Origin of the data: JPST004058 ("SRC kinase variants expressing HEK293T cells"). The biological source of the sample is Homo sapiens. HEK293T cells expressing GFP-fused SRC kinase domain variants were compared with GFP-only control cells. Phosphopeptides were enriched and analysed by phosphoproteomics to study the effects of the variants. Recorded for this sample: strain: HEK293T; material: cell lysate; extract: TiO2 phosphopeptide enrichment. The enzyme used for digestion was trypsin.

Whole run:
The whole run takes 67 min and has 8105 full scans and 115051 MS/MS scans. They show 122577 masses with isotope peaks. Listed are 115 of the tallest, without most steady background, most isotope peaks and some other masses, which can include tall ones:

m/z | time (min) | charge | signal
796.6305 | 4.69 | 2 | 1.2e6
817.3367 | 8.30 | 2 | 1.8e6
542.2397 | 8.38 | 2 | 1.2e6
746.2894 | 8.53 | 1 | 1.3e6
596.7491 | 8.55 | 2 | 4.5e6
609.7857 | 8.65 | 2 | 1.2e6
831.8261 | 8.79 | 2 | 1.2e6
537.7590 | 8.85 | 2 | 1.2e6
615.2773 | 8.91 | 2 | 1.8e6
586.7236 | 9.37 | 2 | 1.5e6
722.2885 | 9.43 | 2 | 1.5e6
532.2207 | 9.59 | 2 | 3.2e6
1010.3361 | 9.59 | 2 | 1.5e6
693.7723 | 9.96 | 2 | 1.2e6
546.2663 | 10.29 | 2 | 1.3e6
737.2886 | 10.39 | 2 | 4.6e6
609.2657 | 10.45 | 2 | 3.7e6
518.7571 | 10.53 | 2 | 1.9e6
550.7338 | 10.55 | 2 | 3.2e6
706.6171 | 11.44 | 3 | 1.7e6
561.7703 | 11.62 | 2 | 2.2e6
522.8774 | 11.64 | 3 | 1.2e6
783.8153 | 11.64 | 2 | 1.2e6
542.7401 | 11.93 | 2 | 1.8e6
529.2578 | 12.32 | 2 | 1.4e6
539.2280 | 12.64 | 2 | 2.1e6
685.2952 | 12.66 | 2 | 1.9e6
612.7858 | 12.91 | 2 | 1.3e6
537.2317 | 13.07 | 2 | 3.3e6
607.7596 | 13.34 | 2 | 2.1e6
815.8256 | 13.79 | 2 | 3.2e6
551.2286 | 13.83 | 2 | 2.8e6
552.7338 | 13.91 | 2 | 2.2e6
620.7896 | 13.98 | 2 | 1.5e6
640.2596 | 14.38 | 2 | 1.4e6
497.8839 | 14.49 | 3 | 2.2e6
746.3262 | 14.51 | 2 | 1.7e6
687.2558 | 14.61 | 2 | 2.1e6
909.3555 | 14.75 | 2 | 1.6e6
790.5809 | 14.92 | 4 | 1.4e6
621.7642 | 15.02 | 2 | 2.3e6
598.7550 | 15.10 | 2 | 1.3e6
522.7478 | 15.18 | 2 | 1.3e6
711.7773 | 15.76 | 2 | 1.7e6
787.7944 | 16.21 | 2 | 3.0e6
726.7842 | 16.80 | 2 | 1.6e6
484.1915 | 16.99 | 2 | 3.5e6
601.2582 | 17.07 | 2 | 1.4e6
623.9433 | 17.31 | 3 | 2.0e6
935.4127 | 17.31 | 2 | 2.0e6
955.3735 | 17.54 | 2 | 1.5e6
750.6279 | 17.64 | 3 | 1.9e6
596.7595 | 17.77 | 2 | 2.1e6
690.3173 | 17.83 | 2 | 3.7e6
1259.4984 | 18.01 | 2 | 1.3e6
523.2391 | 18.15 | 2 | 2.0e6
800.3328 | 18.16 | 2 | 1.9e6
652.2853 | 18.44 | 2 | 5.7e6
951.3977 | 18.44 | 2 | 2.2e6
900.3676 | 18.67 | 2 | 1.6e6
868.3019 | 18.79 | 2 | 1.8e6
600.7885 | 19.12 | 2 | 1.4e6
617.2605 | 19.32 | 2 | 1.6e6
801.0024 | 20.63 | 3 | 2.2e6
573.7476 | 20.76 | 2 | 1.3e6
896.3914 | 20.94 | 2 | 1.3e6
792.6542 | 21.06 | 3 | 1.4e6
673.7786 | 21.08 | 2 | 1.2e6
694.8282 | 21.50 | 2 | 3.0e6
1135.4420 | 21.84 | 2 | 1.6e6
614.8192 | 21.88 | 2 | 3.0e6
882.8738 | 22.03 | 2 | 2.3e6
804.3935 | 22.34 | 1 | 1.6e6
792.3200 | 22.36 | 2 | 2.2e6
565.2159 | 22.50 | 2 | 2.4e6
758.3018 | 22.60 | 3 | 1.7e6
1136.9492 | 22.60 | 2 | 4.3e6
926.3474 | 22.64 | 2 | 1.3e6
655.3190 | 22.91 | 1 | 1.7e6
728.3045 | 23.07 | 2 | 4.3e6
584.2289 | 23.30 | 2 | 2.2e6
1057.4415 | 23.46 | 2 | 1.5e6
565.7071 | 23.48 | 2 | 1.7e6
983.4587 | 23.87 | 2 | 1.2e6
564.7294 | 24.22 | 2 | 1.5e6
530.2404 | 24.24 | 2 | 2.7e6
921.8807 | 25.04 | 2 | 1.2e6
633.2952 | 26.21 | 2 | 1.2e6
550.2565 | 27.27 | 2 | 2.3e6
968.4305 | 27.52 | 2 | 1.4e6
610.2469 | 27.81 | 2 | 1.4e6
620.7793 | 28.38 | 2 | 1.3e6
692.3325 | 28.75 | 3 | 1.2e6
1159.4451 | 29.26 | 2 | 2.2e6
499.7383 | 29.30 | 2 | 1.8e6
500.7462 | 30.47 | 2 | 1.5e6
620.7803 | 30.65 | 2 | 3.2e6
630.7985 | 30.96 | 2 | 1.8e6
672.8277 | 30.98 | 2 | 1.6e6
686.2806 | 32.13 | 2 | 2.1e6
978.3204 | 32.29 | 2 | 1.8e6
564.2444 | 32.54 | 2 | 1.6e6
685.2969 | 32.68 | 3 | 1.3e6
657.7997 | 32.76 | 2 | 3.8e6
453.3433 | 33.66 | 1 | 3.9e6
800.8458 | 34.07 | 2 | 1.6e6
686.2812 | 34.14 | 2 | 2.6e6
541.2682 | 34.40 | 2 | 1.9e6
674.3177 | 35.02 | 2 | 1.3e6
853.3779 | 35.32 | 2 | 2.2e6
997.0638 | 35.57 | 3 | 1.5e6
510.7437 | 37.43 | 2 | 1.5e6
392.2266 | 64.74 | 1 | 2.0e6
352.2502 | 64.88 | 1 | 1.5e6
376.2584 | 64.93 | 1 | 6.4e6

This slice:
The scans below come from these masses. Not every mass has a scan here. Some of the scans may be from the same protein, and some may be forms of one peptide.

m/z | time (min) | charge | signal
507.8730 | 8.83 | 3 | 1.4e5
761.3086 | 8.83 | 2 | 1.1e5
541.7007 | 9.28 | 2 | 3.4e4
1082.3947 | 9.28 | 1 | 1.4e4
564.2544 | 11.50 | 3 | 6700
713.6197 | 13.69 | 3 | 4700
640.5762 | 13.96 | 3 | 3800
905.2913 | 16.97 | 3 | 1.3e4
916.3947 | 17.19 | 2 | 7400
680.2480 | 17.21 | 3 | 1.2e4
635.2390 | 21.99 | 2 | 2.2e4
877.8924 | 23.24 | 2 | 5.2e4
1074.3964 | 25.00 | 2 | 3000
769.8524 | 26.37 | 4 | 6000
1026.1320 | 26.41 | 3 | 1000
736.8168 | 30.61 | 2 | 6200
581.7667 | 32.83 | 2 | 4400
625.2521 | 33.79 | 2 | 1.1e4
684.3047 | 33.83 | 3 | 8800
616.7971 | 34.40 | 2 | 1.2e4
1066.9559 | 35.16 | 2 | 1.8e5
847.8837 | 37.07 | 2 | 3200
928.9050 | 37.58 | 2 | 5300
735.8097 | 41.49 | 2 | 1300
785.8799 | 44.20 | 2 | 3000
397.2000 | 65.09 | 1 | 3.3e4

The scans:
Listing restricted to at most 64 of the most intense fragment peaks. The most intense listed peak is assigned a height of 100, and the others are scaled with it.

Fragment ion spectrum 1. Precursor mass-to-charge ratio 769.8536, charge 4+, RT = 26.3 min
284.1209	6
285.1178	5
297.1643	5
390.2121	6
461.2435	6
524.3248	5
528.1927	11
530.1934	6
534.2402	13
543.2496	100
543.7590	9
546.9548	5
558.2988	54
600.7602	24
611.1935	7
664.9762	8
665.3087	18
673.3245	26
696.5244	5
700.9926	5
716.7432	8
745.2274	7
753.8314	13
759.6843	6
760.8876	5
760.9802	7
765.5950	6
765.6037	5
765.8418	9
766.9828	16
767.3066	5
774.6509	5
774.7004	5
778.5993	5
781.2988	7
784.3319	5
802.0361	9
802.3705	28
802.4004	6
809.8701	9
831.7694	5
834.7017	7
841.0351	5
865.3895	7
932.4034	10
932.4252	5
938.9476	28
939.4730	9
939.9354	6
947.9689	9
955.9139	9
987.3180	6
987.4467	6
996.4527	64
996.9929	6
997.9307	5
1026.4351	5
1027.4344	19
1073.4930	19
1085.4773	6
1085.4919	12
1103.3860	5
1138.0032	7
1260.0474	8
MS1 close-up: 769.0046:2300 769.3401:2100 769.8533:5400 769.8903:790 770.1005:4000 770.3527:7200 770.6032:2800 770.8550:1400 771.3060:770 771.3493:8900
Candidate sequences:
- VLVHRPHGPELDADPY[Phospho]DPGEEDPAQSR | very likely, 90%
From: Nucleolar complex protein 4 homolog (NOC4L, Q9BVI4)
Peak annotations:
390.2121  y3
461.2435  y4
528.1927  int PGEED
534.2402  y10-H2O++
543.2496  y10++
558.2988  y5
600.7602  y11++
673.3245  y6
765.5950  parent-NH3++++
765.8418  parent-NH3++++ isotope
802.0361  b21+++
802.3705  y7
938.9476  b16++
987.4467  b17-H2O++
996.4527  b17++
1073.4930  b19++
1085.4919  y10
1138.0032  b20++
1260.0474  b22++

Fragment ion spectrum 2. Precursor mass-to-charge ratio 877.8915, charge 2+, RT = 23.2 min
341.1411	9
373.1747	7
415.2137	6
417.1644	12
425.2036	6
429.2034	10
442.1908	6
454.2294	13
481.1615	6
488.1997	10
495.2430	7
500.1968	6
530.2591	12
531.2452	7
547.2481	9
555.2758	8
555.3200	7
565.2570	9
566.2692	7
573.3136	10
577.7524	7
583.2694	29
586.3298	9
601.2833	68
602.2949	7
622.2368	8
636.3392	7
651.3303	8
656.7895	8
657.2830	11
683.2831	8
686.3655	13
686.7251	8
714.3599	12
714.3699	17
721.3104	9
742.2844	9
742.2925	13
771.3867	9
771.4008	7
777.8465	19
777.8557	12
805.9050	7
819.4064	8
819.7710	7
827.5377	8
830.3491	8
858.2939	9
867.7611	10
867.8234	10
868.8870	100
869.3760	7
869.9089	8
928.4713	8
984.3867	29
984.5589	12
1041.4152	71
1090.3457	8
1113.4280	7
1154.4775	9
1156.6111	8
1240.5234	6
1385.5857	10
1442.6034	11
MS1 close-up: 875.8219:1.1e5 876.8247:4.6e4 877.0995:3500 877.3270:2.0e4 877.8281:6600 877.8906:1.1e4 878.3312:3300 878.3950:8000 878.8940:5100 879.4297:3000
Candidate sequences:
- EAIESAIGGNAY[Phospho]QHSK | very likely, 85%
From: Dynein light chain Tctex-type 1 (DYNLT1, P63172)
Peak annotations:
425.2036  b4-H2O
577.7524  y10++
583.2694  b6-H2O
601.2833  b6
656.7895  y12++
714.3699  b7
721.3104  y13++
742.2925  y5
771.3867  b8
777.8465  y14++
868.8870  parent-H2O++
869.3760  parent-NH3++
984.3867  y8
1041.4152  y9

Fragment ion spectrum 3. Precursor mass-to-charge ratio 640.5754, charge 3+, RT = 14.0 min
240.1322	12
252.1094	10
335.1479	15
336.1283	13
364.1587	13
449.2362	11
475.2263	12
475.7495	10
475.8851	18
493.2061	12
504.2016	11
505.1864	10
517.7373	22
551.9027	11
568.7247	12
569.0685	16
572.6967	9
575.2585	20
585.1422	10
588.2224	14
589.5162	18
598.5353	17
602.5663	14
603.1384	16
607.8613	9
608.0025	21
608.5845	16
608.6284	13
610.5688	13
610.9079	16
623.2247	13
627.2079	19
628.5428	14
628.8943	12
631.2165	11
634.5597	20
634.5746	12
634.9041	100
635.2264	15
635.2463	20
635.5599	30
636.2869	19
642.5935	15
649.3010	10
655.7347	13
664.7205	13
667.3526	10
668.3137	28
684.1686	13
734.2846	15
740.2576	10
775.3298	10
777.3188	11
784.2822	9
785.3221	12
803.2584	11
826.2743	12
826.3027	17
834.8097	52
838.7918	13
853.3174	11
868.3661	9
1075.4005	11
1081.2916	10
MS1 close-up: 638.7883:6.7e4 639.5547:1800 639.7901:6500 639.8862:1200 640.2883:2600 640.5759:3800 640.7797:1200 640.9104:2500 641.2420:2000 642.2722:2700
Candidate sequences:
- NHTGEKPY[Phospho]EC[Carbamidomethyl]MEC[Carbamidomethyl]GK | very likely, 90%
From: Zinc finger protein 124 (ZNF124, Q15973)
Peak annotations:
252.1094  b2
335.1479  b3-H2O
336.1283  b3-NH3
364.1587  y3
493.2061  y4
504.2016  b8++
568.7247  b9++
602.5663  y14+++
627.2079  y9++
634.5746  parent-H2O+++
634.9041  parent-NH3+++
649.3010  b6-H2O
784.2822  y6
826.3027  y13-NH3++
834.8097  y13++

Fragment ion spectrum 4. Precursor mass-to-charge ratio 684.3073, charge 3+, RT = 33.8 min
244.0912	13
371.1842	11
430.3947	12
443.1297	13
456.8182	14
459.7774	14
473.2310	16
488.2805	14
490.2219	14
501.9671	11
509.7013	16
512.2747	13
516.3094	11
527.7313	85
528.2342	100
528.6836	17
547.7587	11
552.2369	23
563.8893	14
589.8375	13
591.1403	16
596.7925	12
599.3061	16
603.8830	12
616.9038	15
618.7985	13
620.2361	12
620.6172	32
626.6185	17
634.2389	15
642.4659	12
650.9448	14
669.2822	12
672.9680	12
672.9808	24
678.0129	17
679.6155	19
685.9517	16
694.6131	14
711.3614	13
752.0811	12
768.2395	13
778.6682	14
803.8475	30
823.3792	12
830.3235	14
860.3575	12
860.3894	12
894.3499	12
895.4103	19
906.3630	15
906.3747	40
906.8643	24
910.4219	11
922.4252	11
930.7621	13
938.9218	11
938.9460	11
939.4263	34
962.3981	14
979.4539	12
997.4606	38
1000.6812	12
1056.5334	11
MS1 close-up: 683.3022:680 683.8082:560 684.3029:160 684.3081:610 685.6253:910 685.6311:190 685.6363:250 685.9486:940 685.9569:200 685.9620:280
Candidate sequences:
- SSSALGDHLEPPY[Phospho]EIEAR | very likely, 90%
From: Zinc finger protein 445 (ZNF445, P59923)
Peak annotations:
244.0912  b3-H2O
488.2805  y4
490.2219  b10-H2O++
527.7313  y8++
528.2342  y8++ isotope
547.7587  b11++
599.3061  y5-H2O
860.3575  y6
895.4103  y15++
938.9218  b17++
979.4539  b10-H2O
997.4606  b10

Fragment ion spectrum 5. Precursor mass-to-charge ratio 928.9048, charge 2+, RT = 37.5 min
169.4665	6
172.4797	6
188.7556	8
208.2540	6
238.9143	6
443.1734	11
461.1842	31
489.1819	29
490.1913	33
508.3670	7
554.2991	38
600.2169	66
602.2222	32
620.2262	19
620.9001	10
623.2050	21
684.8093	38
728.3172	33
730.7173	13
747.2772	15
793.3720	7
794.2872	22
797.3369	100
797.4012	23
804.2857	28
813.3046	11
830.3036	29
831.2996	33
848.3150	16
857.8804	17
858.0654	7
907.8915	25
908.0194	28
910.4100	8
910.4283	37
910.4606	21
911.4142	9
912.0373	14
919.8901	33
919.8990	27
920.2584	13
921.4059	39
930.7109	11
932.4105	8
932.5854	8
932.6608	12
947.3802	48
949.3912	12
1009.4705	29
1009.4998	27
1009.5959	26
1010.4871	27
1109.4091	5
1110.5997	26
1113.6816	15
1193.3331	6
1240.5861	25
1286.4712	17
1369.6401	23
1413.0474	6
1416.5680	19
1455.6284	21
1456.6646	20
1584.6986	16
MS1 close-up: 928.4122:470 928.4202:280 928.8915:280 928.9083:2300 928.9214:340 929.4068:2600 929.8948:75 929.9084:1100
Candidate sequences:
- [Acetyl]-TEESEETVLY[Phospho]IEHR | near certain, 99%
From: Zinc finger protein 574 (ZNF574, Q6ZN55)
Peak annotations:
461.1842  a4
489.1819  b4
554.2991  y4
600.2169  b5-H2O
684.8093  y10++
728.3172  y11++
747.2772  b6
797.3369  y5
830.3036  b7-H2O
848.3150  b7
910.4100  y6
911.4142  y6 isotope
919.8990  parent-H2O++
947.3802  b8
1009.4998  y7
1416.5680  b11
1455.6284  y11
1584.6986  y12

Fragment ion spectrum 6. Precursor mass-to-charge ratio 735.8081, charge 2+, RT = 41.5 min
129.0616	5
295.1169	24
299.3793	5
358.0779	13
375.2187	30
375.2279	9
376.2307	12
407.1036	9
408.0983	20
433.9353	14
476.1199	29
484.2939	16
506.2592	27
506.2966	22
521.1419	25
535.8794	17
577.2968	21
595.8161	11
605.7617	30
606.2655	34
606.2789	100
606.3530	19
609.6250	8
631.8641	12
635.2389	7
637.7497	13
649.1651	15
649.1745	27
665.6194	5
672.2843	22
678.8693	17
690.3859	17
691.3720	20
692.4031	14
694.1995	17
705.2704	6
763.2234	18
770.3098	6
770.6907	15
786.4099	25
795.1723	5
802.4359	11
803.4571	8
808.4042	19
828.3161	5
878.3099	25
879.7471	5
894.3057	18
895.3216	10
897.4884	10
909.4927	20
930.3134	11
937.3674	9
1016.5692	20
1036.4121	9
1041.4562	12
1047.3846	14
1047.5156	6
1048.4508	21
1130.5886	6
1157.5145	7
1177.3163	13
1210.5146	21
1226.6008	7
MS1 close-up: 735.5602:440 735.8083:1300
Candidate sequences:
- EMYY[Phospho]NIAMDLK | likely, 75%
- EMY[Phospho]YNIAMDLK | long shot, 25%
From: Nucleolar protein 8 (NOL8, Q76FK4)
Peak annotations for the first candidate:
375.2279  y3
506.2592  y4
521.1419  int YY[Phospho]N
577.2968  y5
605.7617  y9++
606.2655  y9++ isotope
649.1745  b4-H2O
690.3859  y6
763.2234  b5-H2O
786.4099  y7-H2O
894.3057  b6
1210.5146  y9

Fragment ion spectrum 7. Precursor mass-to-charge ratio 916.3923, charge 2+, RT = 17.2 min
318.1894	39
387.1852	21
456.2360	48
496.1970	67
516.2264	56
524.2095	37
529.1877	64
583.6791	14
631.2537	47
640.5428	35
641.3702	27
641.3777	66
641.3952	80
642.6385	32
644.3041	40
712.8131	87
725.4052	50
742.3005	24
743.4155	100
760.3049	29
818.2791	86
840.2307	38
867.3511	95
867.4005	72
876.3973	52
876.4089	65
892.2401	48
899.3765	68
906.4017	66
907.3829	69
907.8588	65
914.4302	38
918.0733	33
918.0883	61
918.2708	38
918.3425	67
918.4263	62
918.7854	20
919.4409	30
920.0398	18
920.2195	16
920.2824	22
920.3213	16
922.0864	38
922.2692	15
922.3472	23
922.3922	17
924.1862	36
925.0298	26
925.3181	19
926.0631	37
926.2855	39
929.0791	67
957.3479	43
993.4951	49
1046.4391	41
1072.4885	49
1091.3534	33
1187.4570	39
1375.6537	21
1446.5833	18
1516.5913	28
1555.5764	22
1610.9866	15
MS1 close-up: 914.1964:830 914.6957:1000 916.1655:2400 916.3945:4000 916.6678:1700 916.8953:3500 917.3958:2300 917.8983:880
Candidate sequences:
- KEEEDESYT[Phospho]PVQAAR | long shot, 20%
- KEEEDESY[Phospho]TPVQAAR | long shot, 20%
From: Zinc finger protein 445 (ZNF445, P59923), if the peptide is right
Peak annotations for the first candidate:
387.1852  b3
516.2264  b4
631.2537  b5
641.3702  y6
760.3049  b6
867.4005  parent-H3PO4++
907.3829  parent-H2O++
1072.4885  y9

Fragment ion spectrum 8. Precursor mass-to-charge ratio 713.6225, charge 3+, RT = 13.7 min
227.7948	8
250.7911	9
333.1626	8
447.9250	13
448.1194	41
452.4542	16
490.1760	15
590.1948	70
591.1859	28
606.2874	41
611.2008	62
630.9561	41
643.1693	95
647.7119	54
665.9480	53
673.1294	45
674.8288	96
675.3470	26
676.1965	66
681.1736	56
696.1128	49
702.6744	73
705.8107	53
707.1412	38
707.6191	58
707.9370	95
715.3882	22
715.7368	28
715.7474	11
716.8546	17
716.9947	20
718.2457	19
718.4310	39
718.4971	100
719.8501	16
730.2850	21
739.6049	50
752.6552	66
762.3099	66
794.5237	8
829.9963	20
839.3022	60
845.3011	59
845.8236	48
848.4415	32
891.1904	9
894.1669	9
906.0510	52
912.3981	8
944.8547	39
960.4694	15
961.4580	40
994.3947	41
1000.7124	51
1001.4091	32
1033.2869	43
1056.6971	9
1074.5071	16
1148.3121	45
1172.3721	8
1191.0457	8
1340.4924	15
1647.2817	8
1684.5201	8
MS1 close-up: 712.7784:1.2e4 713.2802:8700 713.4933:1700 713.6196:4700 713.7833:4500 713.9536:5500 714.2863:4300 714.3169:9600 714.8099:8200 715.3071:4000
Candidate sequences:
- HIISHSGNNPY[Phospho]GC[Carbamidomethyl]EEC[Carbamidomethyl]GK | very likely, 90%
From: Zinc finger protein 124 (ZNF124, Q15973)
Peak annotations:
590.1948  y9++
675.3470  b6
707.6191  parent-H2O+++
707.9370  parent-NH3+++
839.3022  y7
944.8547  y16++
960.4694  b9
1001.4091  y17++

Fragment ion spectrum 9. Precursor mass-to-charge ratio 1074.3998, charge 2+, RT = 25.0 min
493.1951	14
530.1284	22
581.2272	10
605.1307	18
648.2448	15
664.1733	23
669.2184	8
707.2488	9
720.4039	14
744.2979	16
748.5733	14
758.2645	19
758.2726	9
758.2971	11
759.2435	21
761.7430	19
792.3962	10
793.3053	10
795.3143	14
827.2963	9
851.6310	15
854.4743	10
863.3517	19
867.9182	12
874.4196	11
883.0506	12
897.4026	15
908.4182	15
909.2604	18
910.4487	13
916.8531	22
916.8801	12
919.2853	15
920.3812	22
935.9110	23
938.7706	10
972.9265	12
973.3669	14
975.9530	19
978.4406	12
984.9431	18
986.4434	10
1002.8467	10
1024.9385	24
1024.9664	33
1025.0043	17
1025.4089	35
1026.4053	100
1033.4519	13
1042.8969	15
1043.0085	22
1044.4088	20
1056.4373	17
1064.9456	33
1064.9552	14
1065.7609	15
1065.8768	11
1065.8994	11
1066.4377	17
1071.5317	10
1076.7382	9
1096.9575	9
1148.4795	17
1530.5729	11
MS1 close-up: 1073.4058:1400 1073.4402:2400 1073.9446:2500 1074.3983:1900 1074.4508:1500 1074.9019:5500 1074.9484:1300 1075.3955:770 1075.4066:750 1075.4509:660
Candidate sequences:
- NDREYDS[Phospho]GDT[Phospho]DEIIAM[Oxidation]K | long shot, 35%
- NDREY[Phospho]DS[Phospho]GDTDEIIAM[Oxidation]K | long shot, 20%
From: Nucleolar protein 8 (NOL8, Q76FK4), if the peptide is right
Peak annotations for the first candidate:
720.4039  y6
793.3053  b6
1025.4089  parent-H3PO4++
1065.8768  parent-NH3++

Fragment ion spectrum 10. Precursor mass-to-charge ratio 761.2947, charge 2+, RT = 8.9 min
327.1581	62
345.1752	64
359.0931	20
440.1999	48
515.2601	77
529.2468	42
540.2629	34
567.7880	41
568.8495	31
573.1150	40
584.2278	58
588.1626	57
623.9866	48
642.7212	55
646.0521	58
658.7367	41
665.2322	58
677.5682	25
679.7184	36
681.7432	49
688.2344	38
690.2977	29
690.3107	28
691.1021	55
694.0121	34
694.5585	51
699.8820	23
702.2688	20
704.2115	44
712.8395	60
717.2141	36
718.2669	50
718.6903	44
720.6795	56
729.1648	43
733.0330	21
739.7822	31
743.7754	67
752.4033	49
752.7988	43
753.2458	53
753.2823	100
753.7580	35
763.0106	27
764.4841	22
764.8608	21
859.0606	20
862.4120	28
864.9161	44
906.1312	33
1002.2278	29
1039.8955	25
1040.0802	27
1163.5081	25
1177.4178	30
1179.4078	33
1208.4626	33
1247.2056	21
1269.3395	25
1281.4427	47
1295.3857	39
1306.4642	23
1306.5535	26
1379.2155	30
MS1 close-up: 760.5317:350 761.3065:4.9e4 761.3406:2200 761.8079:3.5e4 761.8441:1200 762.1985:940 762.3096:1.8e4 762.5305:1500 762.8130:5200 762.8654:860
Candidate sequences:
- SKEEY[Phospho]DQEEER | very likely, 90%
From: Cilia- and flagella-associated protein 36 (CFAP36, Q96G28)
Peak annotations:
345.1752  b3
665.2322  b10-H2O++
690.3107  y5
1177.4178  y8
1306.4642  y9

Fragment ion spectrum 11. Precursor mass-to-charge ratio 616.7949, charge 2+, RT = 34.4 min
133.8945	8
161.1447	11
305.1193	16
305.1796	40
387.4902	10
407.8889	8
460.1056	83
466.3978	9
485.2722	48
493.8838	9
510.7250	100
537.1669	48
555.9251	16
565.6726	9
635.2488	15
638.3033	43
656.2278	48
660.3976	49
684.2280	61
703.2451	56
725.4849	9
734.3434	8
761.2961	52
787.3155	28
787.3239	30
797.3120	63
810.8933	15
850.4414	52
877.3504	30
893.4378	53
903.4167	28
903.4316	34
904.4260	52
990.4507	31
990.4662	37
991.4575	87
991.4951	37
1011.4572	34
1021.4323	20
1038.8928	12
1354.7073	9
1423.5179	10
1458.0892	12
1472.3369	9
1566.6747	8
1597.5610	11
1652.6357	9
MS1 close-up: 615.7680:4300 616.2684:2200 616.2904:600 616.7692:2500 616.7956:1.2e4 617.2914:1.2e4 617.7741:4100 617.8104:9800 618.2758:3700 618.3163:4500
Candidate sequences:
- EISY[Phospho]ELITGK | very likely, 90%
From: GREB1-like protein (GREB1L, Q9C091)
Peak annotations:
305.1796  y3
660.3976  y6
684.2280  b5-H2O
797.3120  b6-H2O
903.4167  y7
990.4507  y8
1011.4572  b8-H2O

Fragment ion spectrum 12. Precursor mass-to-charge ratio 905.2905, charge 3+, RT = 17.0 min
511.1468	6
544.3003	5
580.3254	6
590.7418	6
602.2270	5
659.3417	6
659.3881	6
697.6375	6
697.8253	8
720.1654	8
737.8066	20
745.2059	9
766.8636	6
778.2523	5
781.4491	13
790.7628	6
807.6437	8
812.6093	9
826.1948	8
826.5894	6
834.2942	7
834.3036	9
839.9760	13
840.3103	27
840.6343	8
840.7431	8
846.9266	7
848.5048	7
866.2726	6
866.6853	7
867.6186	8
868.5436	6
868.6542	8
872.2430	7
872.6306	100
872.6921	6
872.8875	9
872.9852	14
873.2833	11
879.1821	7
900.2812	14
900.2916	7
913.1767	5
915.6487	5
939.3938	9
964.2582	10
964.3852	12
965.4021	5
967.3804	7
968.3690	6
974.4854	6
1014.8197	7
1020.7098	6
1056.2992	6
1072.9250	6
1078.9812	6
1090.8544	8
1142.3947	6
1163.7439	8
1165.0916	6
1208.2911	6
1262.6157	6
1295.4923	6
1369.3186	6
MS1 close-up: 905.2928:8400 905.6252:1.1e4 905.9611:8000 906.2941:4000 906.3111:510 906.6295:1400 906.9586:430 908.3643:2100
Candidate sequences:
- NS[Phospho]DRS[Phospho]EDGYHS[Phospho]DGDYGEHDYR | long shot, 20%
- NS[Phospho]DRS[Phospho]EDGY[Phospho]HSDGDYGEHDYR | long shot, 20%
- NSDRS[Phospho]EDGY[Phospho]HS[Phospho]DGDYGEHDYR | long shot, 5%
- NS[Phospho]DRSEDGY[Phospho]HS[Phospho]DGDYGEHDYR | long shot, 5%
From: RNA-binding protein 5 (RBM5, P52756), if the peptide is right
Peak annotations for the first candidate:
511.1468  b8++
720.1654  b5
866.2726  b7-H3PO4
872.6306  parent-H3PO4+++
939.3938  y7
964.2582  b7
1295.4923  y11-H3PO4

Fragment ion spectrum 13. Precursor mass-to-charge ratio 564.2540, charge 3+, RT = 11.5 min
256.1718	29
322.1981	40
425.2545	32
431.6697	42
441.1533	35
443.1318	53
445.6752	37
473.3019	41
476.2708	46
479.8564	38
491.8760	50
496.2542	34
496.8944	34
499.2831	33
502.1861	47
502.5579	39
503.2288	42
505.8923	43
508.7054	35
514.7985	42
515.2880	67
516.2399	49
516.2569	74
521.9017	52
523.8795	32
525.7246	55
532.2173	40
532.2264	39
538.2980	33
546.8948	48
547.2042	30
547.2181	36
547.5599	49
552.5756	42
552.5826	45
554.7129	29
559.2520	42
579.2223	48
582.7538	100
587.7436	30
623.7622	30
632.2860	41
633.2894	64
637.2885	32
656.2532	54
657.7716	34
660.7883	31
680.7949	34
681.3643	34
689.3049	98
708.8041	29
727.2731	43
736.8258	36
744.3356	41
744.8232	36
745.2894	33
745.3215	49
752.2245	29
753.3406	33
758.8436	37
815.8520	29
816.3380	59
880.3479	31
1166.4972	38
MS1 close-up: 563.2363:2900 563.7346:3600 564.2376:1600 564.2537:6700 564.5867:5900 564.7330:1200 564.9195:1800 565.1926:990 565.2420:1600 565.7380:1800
Candidate sequences:
- ANQNVNAVHSHY[Phospho]TR | near certain, 99%
From: Probable JmjC domain-containing histone demethylation protein 2C (JMJD1C, Q15652)
Peak annotations:
431.6697  y6-H2O++
502.5579  y12+++
525.7246  y8++
582.7538  y9++
623.7622  y10-NH3++
632.2860  y10++
656.2532  y4
680.7949  y11-NH3++
689.3049  y11++
744.3356  y12-H2O++
744.8232  y12-NH3++
745.3215  y12-NH3++ isotope
753.3406  y12++
880.3479  y6

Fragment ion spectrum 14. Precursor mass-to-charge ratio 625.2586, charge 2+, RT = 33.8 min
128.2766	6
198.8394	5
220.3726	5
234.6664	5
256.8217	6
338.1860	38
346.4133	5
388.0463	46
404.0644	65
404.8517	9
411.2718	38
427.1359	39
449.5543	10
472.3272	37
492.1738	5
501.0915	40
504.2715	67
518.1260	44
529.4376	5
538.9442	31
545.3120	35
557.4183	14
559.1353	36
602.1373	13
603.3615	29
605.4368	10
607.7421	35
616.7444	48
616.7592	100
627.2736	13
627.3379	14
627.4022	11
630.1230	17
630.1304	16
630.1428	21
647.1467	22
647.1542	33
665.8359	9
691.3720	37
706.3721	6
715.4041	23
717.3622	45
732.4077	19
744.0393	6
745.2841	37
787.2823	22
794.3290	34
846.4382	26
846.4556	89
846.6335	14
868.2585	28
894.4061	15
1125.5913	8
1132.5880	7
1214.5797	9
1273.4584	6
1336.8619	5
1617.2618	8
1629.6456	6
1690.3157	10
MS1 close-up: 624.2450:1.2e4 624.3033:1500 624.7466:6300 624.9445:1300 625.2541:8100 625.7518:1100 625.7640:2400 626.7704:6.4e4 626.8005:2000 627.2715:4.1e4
Candidate sequences:
- C[Carbamidomethyl]Y[Phospho]NEMALIR | near certain, 99%
From: (E3-independent) E2 ubiquitin-conjugating enzyme (UBE2O, Q9C0C9)
Peak annotations:
404.0644  b2
472.3272  y4
501.0915  b3-NH3
603.3615  y5
616.7444  parent-NH3++
630.1230  b4-NH3
647.1542  b4
732.4077  y6
846.4556  y7

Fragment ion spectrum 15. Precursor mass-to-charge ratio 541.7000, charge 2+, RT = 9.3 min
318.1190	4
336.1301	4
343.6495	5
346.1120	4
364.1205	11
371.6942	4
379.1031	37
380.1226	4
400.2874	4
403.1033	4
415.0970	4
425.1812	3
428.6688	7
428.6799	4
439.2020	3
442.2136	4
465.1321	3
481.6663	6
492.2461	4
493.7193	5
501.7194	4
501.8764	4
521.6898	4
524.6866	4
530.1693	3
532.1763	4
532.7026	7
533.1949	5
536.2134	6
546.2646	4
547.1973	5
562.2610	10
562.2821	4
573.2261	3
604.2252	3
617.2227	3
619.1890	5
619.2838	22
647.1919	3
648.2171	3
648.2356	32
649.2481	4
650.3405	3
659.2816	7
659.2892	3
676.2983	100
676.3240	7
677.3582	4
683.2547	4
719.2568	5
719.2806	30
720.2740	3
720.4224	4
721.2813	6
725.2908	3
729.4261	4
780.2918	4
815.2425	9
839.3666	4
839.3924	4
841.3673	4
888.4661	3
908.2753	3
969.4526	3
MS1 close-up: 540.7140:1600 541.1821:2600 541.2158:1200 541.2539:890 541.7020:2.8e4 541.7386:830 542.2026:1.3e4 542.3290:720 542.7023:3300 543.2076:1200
Candidate sequences:
- [Gln->pyro-Glu]-QDHATY[Phospho]ER | near certain, 98%
From: Nucleolar protein 8 (NOL8, Q76FK4)
Peak annotations:
336.1301  a3
346.1120  b3-H2O
364.1205  b3
428.6688  y6++
530.1693  y3-NH3
532.7026  parent-H2O++
533.1949  parent-NH3++
536.2134  b5
547.1973  y3
648.2356  y4
719.2806  y5
908.2753  b7

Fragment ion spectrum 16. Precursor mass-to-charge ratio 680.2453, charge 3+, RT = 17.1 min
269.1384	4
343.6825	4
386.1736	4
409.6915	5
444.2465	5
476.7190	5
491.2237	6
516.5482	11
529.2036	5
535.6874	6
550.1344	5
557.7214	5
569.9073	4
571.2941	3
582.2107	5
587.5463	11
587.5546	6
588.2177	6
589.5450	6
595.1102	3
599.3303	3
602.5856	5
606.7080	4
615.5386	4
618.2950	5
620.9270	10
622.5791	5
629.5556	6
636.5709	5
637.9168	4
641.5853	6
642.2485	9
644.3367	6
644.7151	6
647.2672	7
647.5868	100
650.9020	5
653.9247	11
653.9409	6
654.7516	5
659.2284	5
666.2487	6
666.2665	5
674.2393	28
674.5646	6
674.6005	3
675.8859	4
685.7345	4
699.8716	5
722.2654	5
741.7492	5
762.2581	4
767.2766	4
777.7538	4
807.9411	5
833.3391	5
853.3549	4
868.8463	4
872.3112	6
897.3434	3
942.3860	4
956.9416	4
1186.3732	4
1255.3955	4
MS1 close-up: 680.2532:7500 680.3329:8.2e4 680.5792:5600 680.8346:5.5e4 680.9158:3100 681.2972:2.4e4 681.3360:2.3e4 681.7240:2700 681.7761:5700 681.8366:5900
Candidate sequences:
- YDDYRDY[Phospho]DS[Phospho]PERER | long shot, 25%
- YDDY[Phospho]RDYDS[Phospho]PERER | long shot, 20%
- Y[Phospho]DDYRDYDS[Phospho]PERER | long shot, 10%
From: RNA-binding protein 5 (RBM5, P52756), if the peptide is right
Peak annotations for the first candidate:
343.6825  y5++
571.2941  y4-H2O
587.5463  y12+++
647.5868  parent-H3PO4+++
674.2393  parent-H2O+++
674.5646  parent-NH3+++
853.3549  y6
872.3112  y12-NH3++
1186.3732  b8
1255.3955  b9-H3PO4

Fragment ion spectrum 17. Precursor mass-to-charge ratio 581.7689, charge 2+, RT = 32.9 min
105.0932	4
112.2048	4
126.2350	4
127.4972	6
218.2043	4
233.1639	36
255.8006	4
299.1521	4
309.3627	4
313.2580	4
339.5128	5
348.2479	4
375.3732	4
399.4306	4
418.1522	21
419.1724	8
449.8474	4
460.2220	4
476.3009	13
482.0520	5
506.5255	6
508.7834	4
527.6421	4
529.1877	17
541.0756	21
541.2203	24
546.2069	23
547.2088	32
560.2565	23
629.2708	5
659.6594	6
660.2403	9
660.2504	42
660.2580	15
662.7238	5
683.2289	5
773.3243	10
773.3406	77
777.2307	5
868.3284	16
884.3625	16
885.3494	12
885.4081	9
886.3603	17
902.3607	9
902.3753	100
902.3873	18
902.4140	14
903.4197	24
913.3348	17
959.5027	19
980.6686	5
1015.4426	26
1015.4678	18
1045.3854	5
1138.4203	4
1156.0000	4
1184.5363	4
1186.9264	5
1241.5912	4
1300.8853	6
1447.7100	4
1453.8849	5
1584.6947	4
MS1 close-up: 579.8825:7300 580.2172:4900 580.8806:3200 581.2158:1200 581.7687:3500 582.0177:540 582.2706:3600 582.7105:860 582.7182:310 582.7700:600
Candidate sequences:
- FLELNQY[Phospho]R | near certain, 99%
From: Zinc finger protein 445 (ZNF445, P59923)
Peak annotations:
233.1639  a2
418.1522  y2
529.1877  y3-NH3
546.2069  y3
660.2504  y4
773.3406  y5
884.3625  y6-H2O
885.3494  y6-NH3
902.3753  y6
1015.4678  y7

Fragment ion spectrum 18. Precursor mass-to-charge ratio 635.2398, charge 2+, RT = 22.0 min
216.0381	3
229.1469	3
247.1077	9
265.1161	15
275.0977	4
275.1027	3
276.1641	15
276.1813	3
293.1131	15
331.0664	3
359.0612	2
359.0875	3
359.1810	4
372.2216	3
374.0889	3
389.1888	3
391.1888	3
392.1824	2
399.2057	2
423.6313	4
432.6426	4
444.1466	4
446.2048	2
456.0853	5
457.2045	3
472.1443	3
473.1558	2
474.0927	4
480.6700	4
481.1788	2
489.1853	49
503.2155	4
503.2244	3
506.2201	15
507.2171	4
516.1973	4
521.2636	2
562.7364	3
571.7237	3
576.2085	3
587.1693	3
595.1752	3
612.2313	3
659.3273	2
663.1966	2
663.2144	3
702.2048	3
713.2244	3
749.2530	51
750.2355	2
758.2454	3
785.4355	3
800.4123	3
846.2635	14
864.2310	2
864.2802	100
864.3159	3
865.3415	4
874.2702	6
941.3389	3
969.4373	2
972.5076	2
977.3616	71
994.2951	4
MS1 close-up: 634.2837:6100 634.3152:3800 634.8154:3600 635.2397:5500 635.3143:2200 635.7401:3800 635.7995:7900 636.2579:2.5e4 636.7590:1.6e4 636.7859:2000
Candidate sequences:
- EYLDY[Phospho]DDTR | near certain, 99%
From: Nucleolar complex protein 4 homolog (NOC4L, Q9BVI4)
Peak annotations:
265.1161  a2
275.1027  b2-H2O
276.1641  y2
293.1131  b2
331.0664  int DY[Phospho]-CO
359.0612  int DY[Phospho]
391.1888  y3
392.1824  int YLD
423.6313  y6-H2O++
432.6426  y6++
472.1443  int LDY[Phospho]
474.0927  int DY[Phospho]D
480.6700  y7-NH3++
489.1853  y7++
503.2155  b4-H2O
506.2201  y4
749.2530  y5
846.2635  y6-H2O
864.2802  y6
977.3616  y7
994.2951  b7

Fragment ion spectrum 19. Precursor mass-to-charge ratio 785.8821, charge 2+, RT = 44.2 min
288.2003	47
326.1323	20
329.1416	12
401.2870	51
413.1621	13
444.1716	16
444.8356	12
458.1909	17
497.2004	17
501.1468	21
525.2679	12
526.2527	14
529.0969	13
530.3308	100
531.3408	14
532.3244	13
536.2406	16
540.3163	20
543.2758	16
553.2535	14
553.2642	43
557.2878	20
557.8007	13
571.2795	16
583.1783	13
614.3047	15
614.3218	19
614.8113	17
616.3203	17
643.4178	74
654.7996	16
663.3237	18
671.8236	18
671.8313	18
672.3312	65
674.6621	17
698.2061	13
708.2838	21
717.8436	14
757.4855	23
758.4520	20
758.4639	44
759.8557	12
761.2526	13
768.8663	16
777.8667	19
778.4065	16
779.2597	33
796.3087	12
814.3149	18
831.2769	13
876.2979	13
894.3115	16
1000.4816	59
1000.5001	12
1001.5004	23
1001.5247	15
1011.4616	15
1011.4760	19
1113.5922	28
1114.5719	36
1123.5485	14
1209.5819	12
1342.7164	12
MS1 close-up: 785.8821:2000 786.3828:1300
Candidate sequences:
- EVDNLY[Phospho]NIEILR | near certain, 99%
From: Borealin (CDCA8, Q53HL2)
Peak annotations:
288.2003  y2
326.1323  b3-H2O
401.2870  y3
458.1909  b4
530.3308  y4
543.2758  a5
553.2642  b5-H2O
557.2878  y8++
571.2795  b5
614.3047  y9++
614.8113  y9++ isotope
643.4178  y5
663.3237  y10-NH3++
671.8236  y10++
814.3149  b6
1000.4816  y7
1113.5922  y8
1209.5819  y9-H2O

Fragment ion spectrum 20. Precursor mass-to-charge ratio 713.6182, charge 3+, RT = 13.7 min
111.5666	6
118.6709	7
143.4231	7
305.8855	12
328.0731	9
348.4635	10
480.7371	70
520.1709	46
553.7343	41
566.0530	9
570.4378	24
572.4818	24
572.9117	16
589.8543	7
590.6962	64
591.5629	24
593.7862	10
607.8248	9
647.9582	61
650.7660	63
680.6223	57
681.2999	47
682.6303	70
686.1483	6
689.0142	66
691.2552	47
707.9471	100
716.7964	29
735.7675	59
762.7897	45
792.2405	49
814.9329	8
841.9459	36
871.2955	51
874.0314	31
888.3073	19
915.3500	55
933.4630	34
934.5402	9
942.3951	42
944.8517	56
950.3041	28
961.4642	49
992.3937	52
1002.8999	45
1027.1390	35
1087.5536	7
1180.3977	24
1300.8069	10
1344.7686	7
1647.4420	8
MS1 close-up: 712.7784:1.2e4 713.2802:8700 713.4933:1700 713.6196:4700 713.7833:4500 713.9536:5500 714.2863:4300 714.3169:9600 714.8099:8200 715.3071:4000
Candidate sequences:
- HIISHSGNNPY[Phospho]GC[Carbamidomethyl]EEC[Carbamidomethyl]GK | toss-up, 60%
From: Zinc finger protein 124 (ZNF124, Q15973), if the peptide is right
Peak annotations:
480.7371  b9++
650.7660  b11++
707.9471  parent-NH3+++
888.3073  y15++
944.8517  y16++
992.3937  y17-H2O++

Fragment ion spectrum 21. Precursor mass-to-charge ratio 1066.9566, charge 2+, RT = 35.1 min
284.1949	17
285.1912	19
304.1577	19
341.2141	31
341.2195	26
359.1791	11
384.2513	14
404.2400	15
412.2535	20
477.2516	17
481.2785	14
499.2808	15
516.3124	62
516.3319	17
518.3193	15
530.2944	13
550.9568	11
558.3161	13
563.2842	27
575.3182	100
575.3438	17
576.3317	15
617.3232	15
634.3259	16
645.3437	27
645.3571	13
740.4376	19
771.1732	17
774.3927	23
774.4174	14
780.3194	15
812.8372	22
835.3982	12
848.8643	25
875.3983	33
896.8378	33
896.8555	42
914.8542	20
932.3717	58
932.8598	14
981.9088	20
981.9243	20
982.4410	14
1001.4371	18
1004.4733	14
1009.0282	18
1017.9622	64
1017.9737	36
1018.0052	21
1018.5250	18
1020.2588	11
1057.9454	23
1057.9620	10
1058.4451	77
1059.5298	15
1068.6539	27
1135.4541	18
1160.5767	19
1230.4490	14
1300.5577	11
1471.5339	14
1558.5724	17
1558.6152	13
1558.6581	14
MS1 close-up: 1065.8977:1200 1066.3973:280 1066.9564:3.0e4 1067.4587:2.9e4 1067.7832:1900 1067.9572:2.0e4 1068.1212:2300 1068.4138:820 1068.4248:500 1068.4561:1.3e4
Candidate sequences:
- GLVAAYSGDS[Phospho]DNEEELVER | very likely, 90%
- GLVAAYS[Phospho]GDSDNEEELVER | long shot, 10%
From: RNA-binding protein 5 (RBM5, P52756)
Peak annotations for the first candidate:
284.1949  int LVA
304.1577  y2
341.2195  b4
412.2535  b5
499.2808  y4-NH3
516.3124  y4
575.3182  b6
645.3571  y5
774.3927  y6
896.8555  y15++
932.3717  y16++
981.9088  y17++
1017.9622  parent-H3PO4++
1057.9454  parent-H2O++
1058.4451  parent-NH3++
1230.4490  b12
1471.5339  y12
1558.5724  y13

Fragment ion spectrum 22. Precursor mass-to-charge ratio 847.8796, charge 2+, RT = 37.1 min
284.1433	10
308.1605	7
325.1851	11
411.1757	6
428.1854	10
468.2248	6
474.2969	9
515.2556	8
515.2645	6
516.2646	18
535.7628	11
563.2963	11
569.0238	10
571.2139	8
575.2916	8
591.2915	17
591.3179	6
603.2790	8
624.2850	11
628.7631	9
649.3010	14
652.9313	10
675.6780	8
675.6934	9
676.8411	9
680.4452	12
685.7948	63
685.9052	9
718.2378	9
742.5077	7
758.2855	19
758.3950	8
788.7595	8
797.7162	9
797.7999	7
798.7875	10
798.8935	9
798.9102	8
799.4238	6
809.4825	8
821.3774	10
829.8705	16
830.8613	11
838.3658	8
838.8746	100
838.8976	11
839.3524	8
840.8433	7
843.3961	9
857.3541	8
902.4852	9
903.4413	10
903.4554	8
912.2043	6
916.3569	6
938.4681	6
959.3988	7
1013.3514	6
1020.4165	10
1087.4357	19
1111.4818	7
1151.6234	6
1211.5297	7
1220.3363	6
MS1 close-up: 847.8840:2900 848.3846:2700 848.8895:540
Candidate sequences:
- QPVPWETVY[Phospho]PGADR | very likely, 90%
From: Mitogen-activated protein kinase 7 (MAPK7, Q13164)
Peak annotations:
308.1605  b3-NH3
325.1851  b3
515.2556  y5
591.2915  b5-NH3
685.7948  y11++
758.2855  y6
798.8935  parent-H3PO4++
821.3774  b7-NH3
838.8746  parent-H2O++
857.3541  y7
1087.4357  y9

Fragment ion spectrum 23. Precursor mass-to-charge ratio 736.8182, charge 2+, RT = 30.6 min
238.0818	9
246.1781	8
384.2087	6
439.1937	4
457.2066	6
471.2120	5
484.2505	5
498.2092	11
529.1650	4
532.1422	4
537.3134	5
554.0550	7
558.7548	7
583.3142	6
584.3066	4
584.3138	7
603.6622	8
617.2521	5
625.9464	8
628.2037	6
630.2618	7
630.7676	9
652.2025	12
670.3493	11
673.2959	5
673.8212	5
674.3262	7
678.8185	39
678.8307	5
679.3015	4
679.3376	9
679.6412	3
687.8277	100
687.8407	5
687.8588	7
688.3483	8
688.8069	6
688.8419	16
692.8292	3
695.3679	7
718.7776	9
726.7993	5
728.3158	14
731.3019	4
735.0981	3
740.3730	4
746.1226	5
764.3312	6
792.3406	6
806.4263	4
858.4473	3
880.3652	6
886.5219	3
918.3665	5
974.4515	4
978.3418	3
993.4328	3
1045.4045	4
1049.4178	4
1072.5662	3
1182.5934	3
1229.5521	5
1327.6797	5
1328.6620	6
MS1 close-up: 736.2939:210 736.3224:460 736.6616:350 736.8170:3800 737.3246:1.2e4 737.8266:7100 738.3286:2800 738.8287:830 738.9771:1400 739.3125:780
Candidate sequences:
- REPTVSS[Phospho]FY[Phospho]VK | likely, 80%
- REPTVS[Phospho]SFY[Phospho]VK | long shot, 5%
From: Nucleolar complex protein 4 homolog (NOC4L, Q9BVI4)
Peak annotations for the first candidate:
246.1781  y2
484.2505  b4
583.3142  b5
670.3493  b6
687.8277  parent-H3PO4++
728.3158  parent-NH3++
792.3406  y6-H3PO4

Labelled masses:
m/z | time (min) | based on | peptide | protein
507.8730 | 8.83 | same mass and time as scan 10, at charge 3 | SKEEY[Phospho]DQEEER | CFAP36
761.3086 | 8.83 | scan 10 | SKEEY[Phospho]DQEEER | CFAP36
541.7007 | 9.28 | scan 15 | [Gln->pyro-Glu]-QDHATY[Phospho]ER | NOL8
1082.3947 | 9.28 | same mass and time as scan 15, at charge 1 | [Gln->pyro-Glu]-QDHATY[Phospho]ER | NOL8
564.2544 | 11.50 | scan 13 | ANQNVNAVHSHY[Phospho]TR | JMJD1C
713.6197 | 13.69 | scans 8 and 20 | HIISHSGNNPY[Phospho]GC[Carbamidomethyl]EEC[Carbamidomethyl]GK | ZNF124
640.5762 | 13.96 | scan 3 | NHTGEKPY[Phospho]EC[Carbamidomethyl]MEC[Carbamidomethyl]GK | ZNF124
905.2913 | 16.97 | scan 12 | NS[Phospho]DRS[Phospho]EDGYHS[Phospho]DGDYGEHDYR (only a guess) | RBM5, if the peptide is right
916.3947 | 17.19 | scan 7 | KEEEDESYT[Phospho]PVQAAR (only a guess) | ZNF445, if the peptide is right
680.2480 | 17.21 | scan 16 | YDDYRDY[Phospho]DS[Phospho]PERER (only a guess) | RBM5, if the peptide is right
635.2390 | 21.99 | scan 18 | EYLDY[Phospho]DDTR | NOC4L
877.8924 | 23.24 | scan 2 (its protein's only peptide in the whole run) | EAIESAIGGNAY[Phospho]QHSK | DYNLT1 (rests on one peptide)
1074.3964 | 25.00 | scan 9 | NDREYDS[Phospho]GDT[Phospho]DEIIAM[Oxidation]K (only a guess) | NOL8, if the peptide is right
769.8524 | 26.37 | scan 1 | VLVHRPHGPELDADPY[Phospho]DPGEEDPAQSR | NOC4L
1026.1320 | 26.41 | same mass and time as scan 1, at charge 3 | VLVHRPHGPELDADPY[Phospho]DPGEEDPAQSR | NOC4L
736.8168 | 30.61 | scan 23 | REPTVSS[Phospho]FY[Phospho]VK (site uncertain) | NOC4L
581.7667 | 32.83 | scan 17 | FLELNQY[Phospho]R | ZNF445
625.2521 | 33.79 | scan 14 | C[Carbamidomethyl]Y[Phospho]NEMALIR | UBE2O
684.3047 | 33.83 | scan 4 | SSSALGDHLEPPY[Phospho]EIEAR | ZNF445
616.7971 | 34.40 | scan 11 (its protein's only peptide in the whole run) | EISY[Phospho]ELITGK | GREB1L (rests on one peptide)
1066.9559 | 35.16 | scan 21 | GLVAAYSGDS[Phospho]DNEEELVER (site uncertain) | RBM5
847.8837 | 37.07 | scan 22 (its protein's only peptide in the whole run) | QPVPWETVY[Phospho]PGADR | MAPK7 (rests on one peptide)
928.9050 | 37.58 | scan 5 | [Acetyl]-TEESEETVLY[Phospho]IEHR | ZNF574
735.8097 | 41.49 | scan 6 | EMYY[Phospho]NIAMDLK (site uncertain) | NOL8
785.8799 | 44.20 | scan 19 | EVDNLY[Phospho]NIEILR | CDCA8
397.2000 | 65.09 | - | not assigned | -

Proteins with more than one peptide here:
- Scans 1, 18 and 23: 3 peptides of Nucleolar complex protein 4 homolog (NOC4L, Q9BVI4). These scans cover residues 173-181, 222-232 and 403-429 of its 516 residues.
- Scans 3 and 8: 2 peptides of Zinc finger protein 124 (ZNF124, Q15973). These scans cover residues 74-91 and 143-157 of its 351 residues. Scan 20 may belong here too.
- Scans 4 and 17: 2 peptides of Zinc finger protein 445 (ZNF445, P59923). These scans cover residues 175-192 and 568-575 of its 1031 residues. Scan 7 may belong here too.
- Scans 6 and 15: 2 peptides of Nucleolar protein 8 (NOL8, Q76FK4). These scans cover residues 952-959 and 988-998 of its 1167 residues. Scan 9 may belong here too.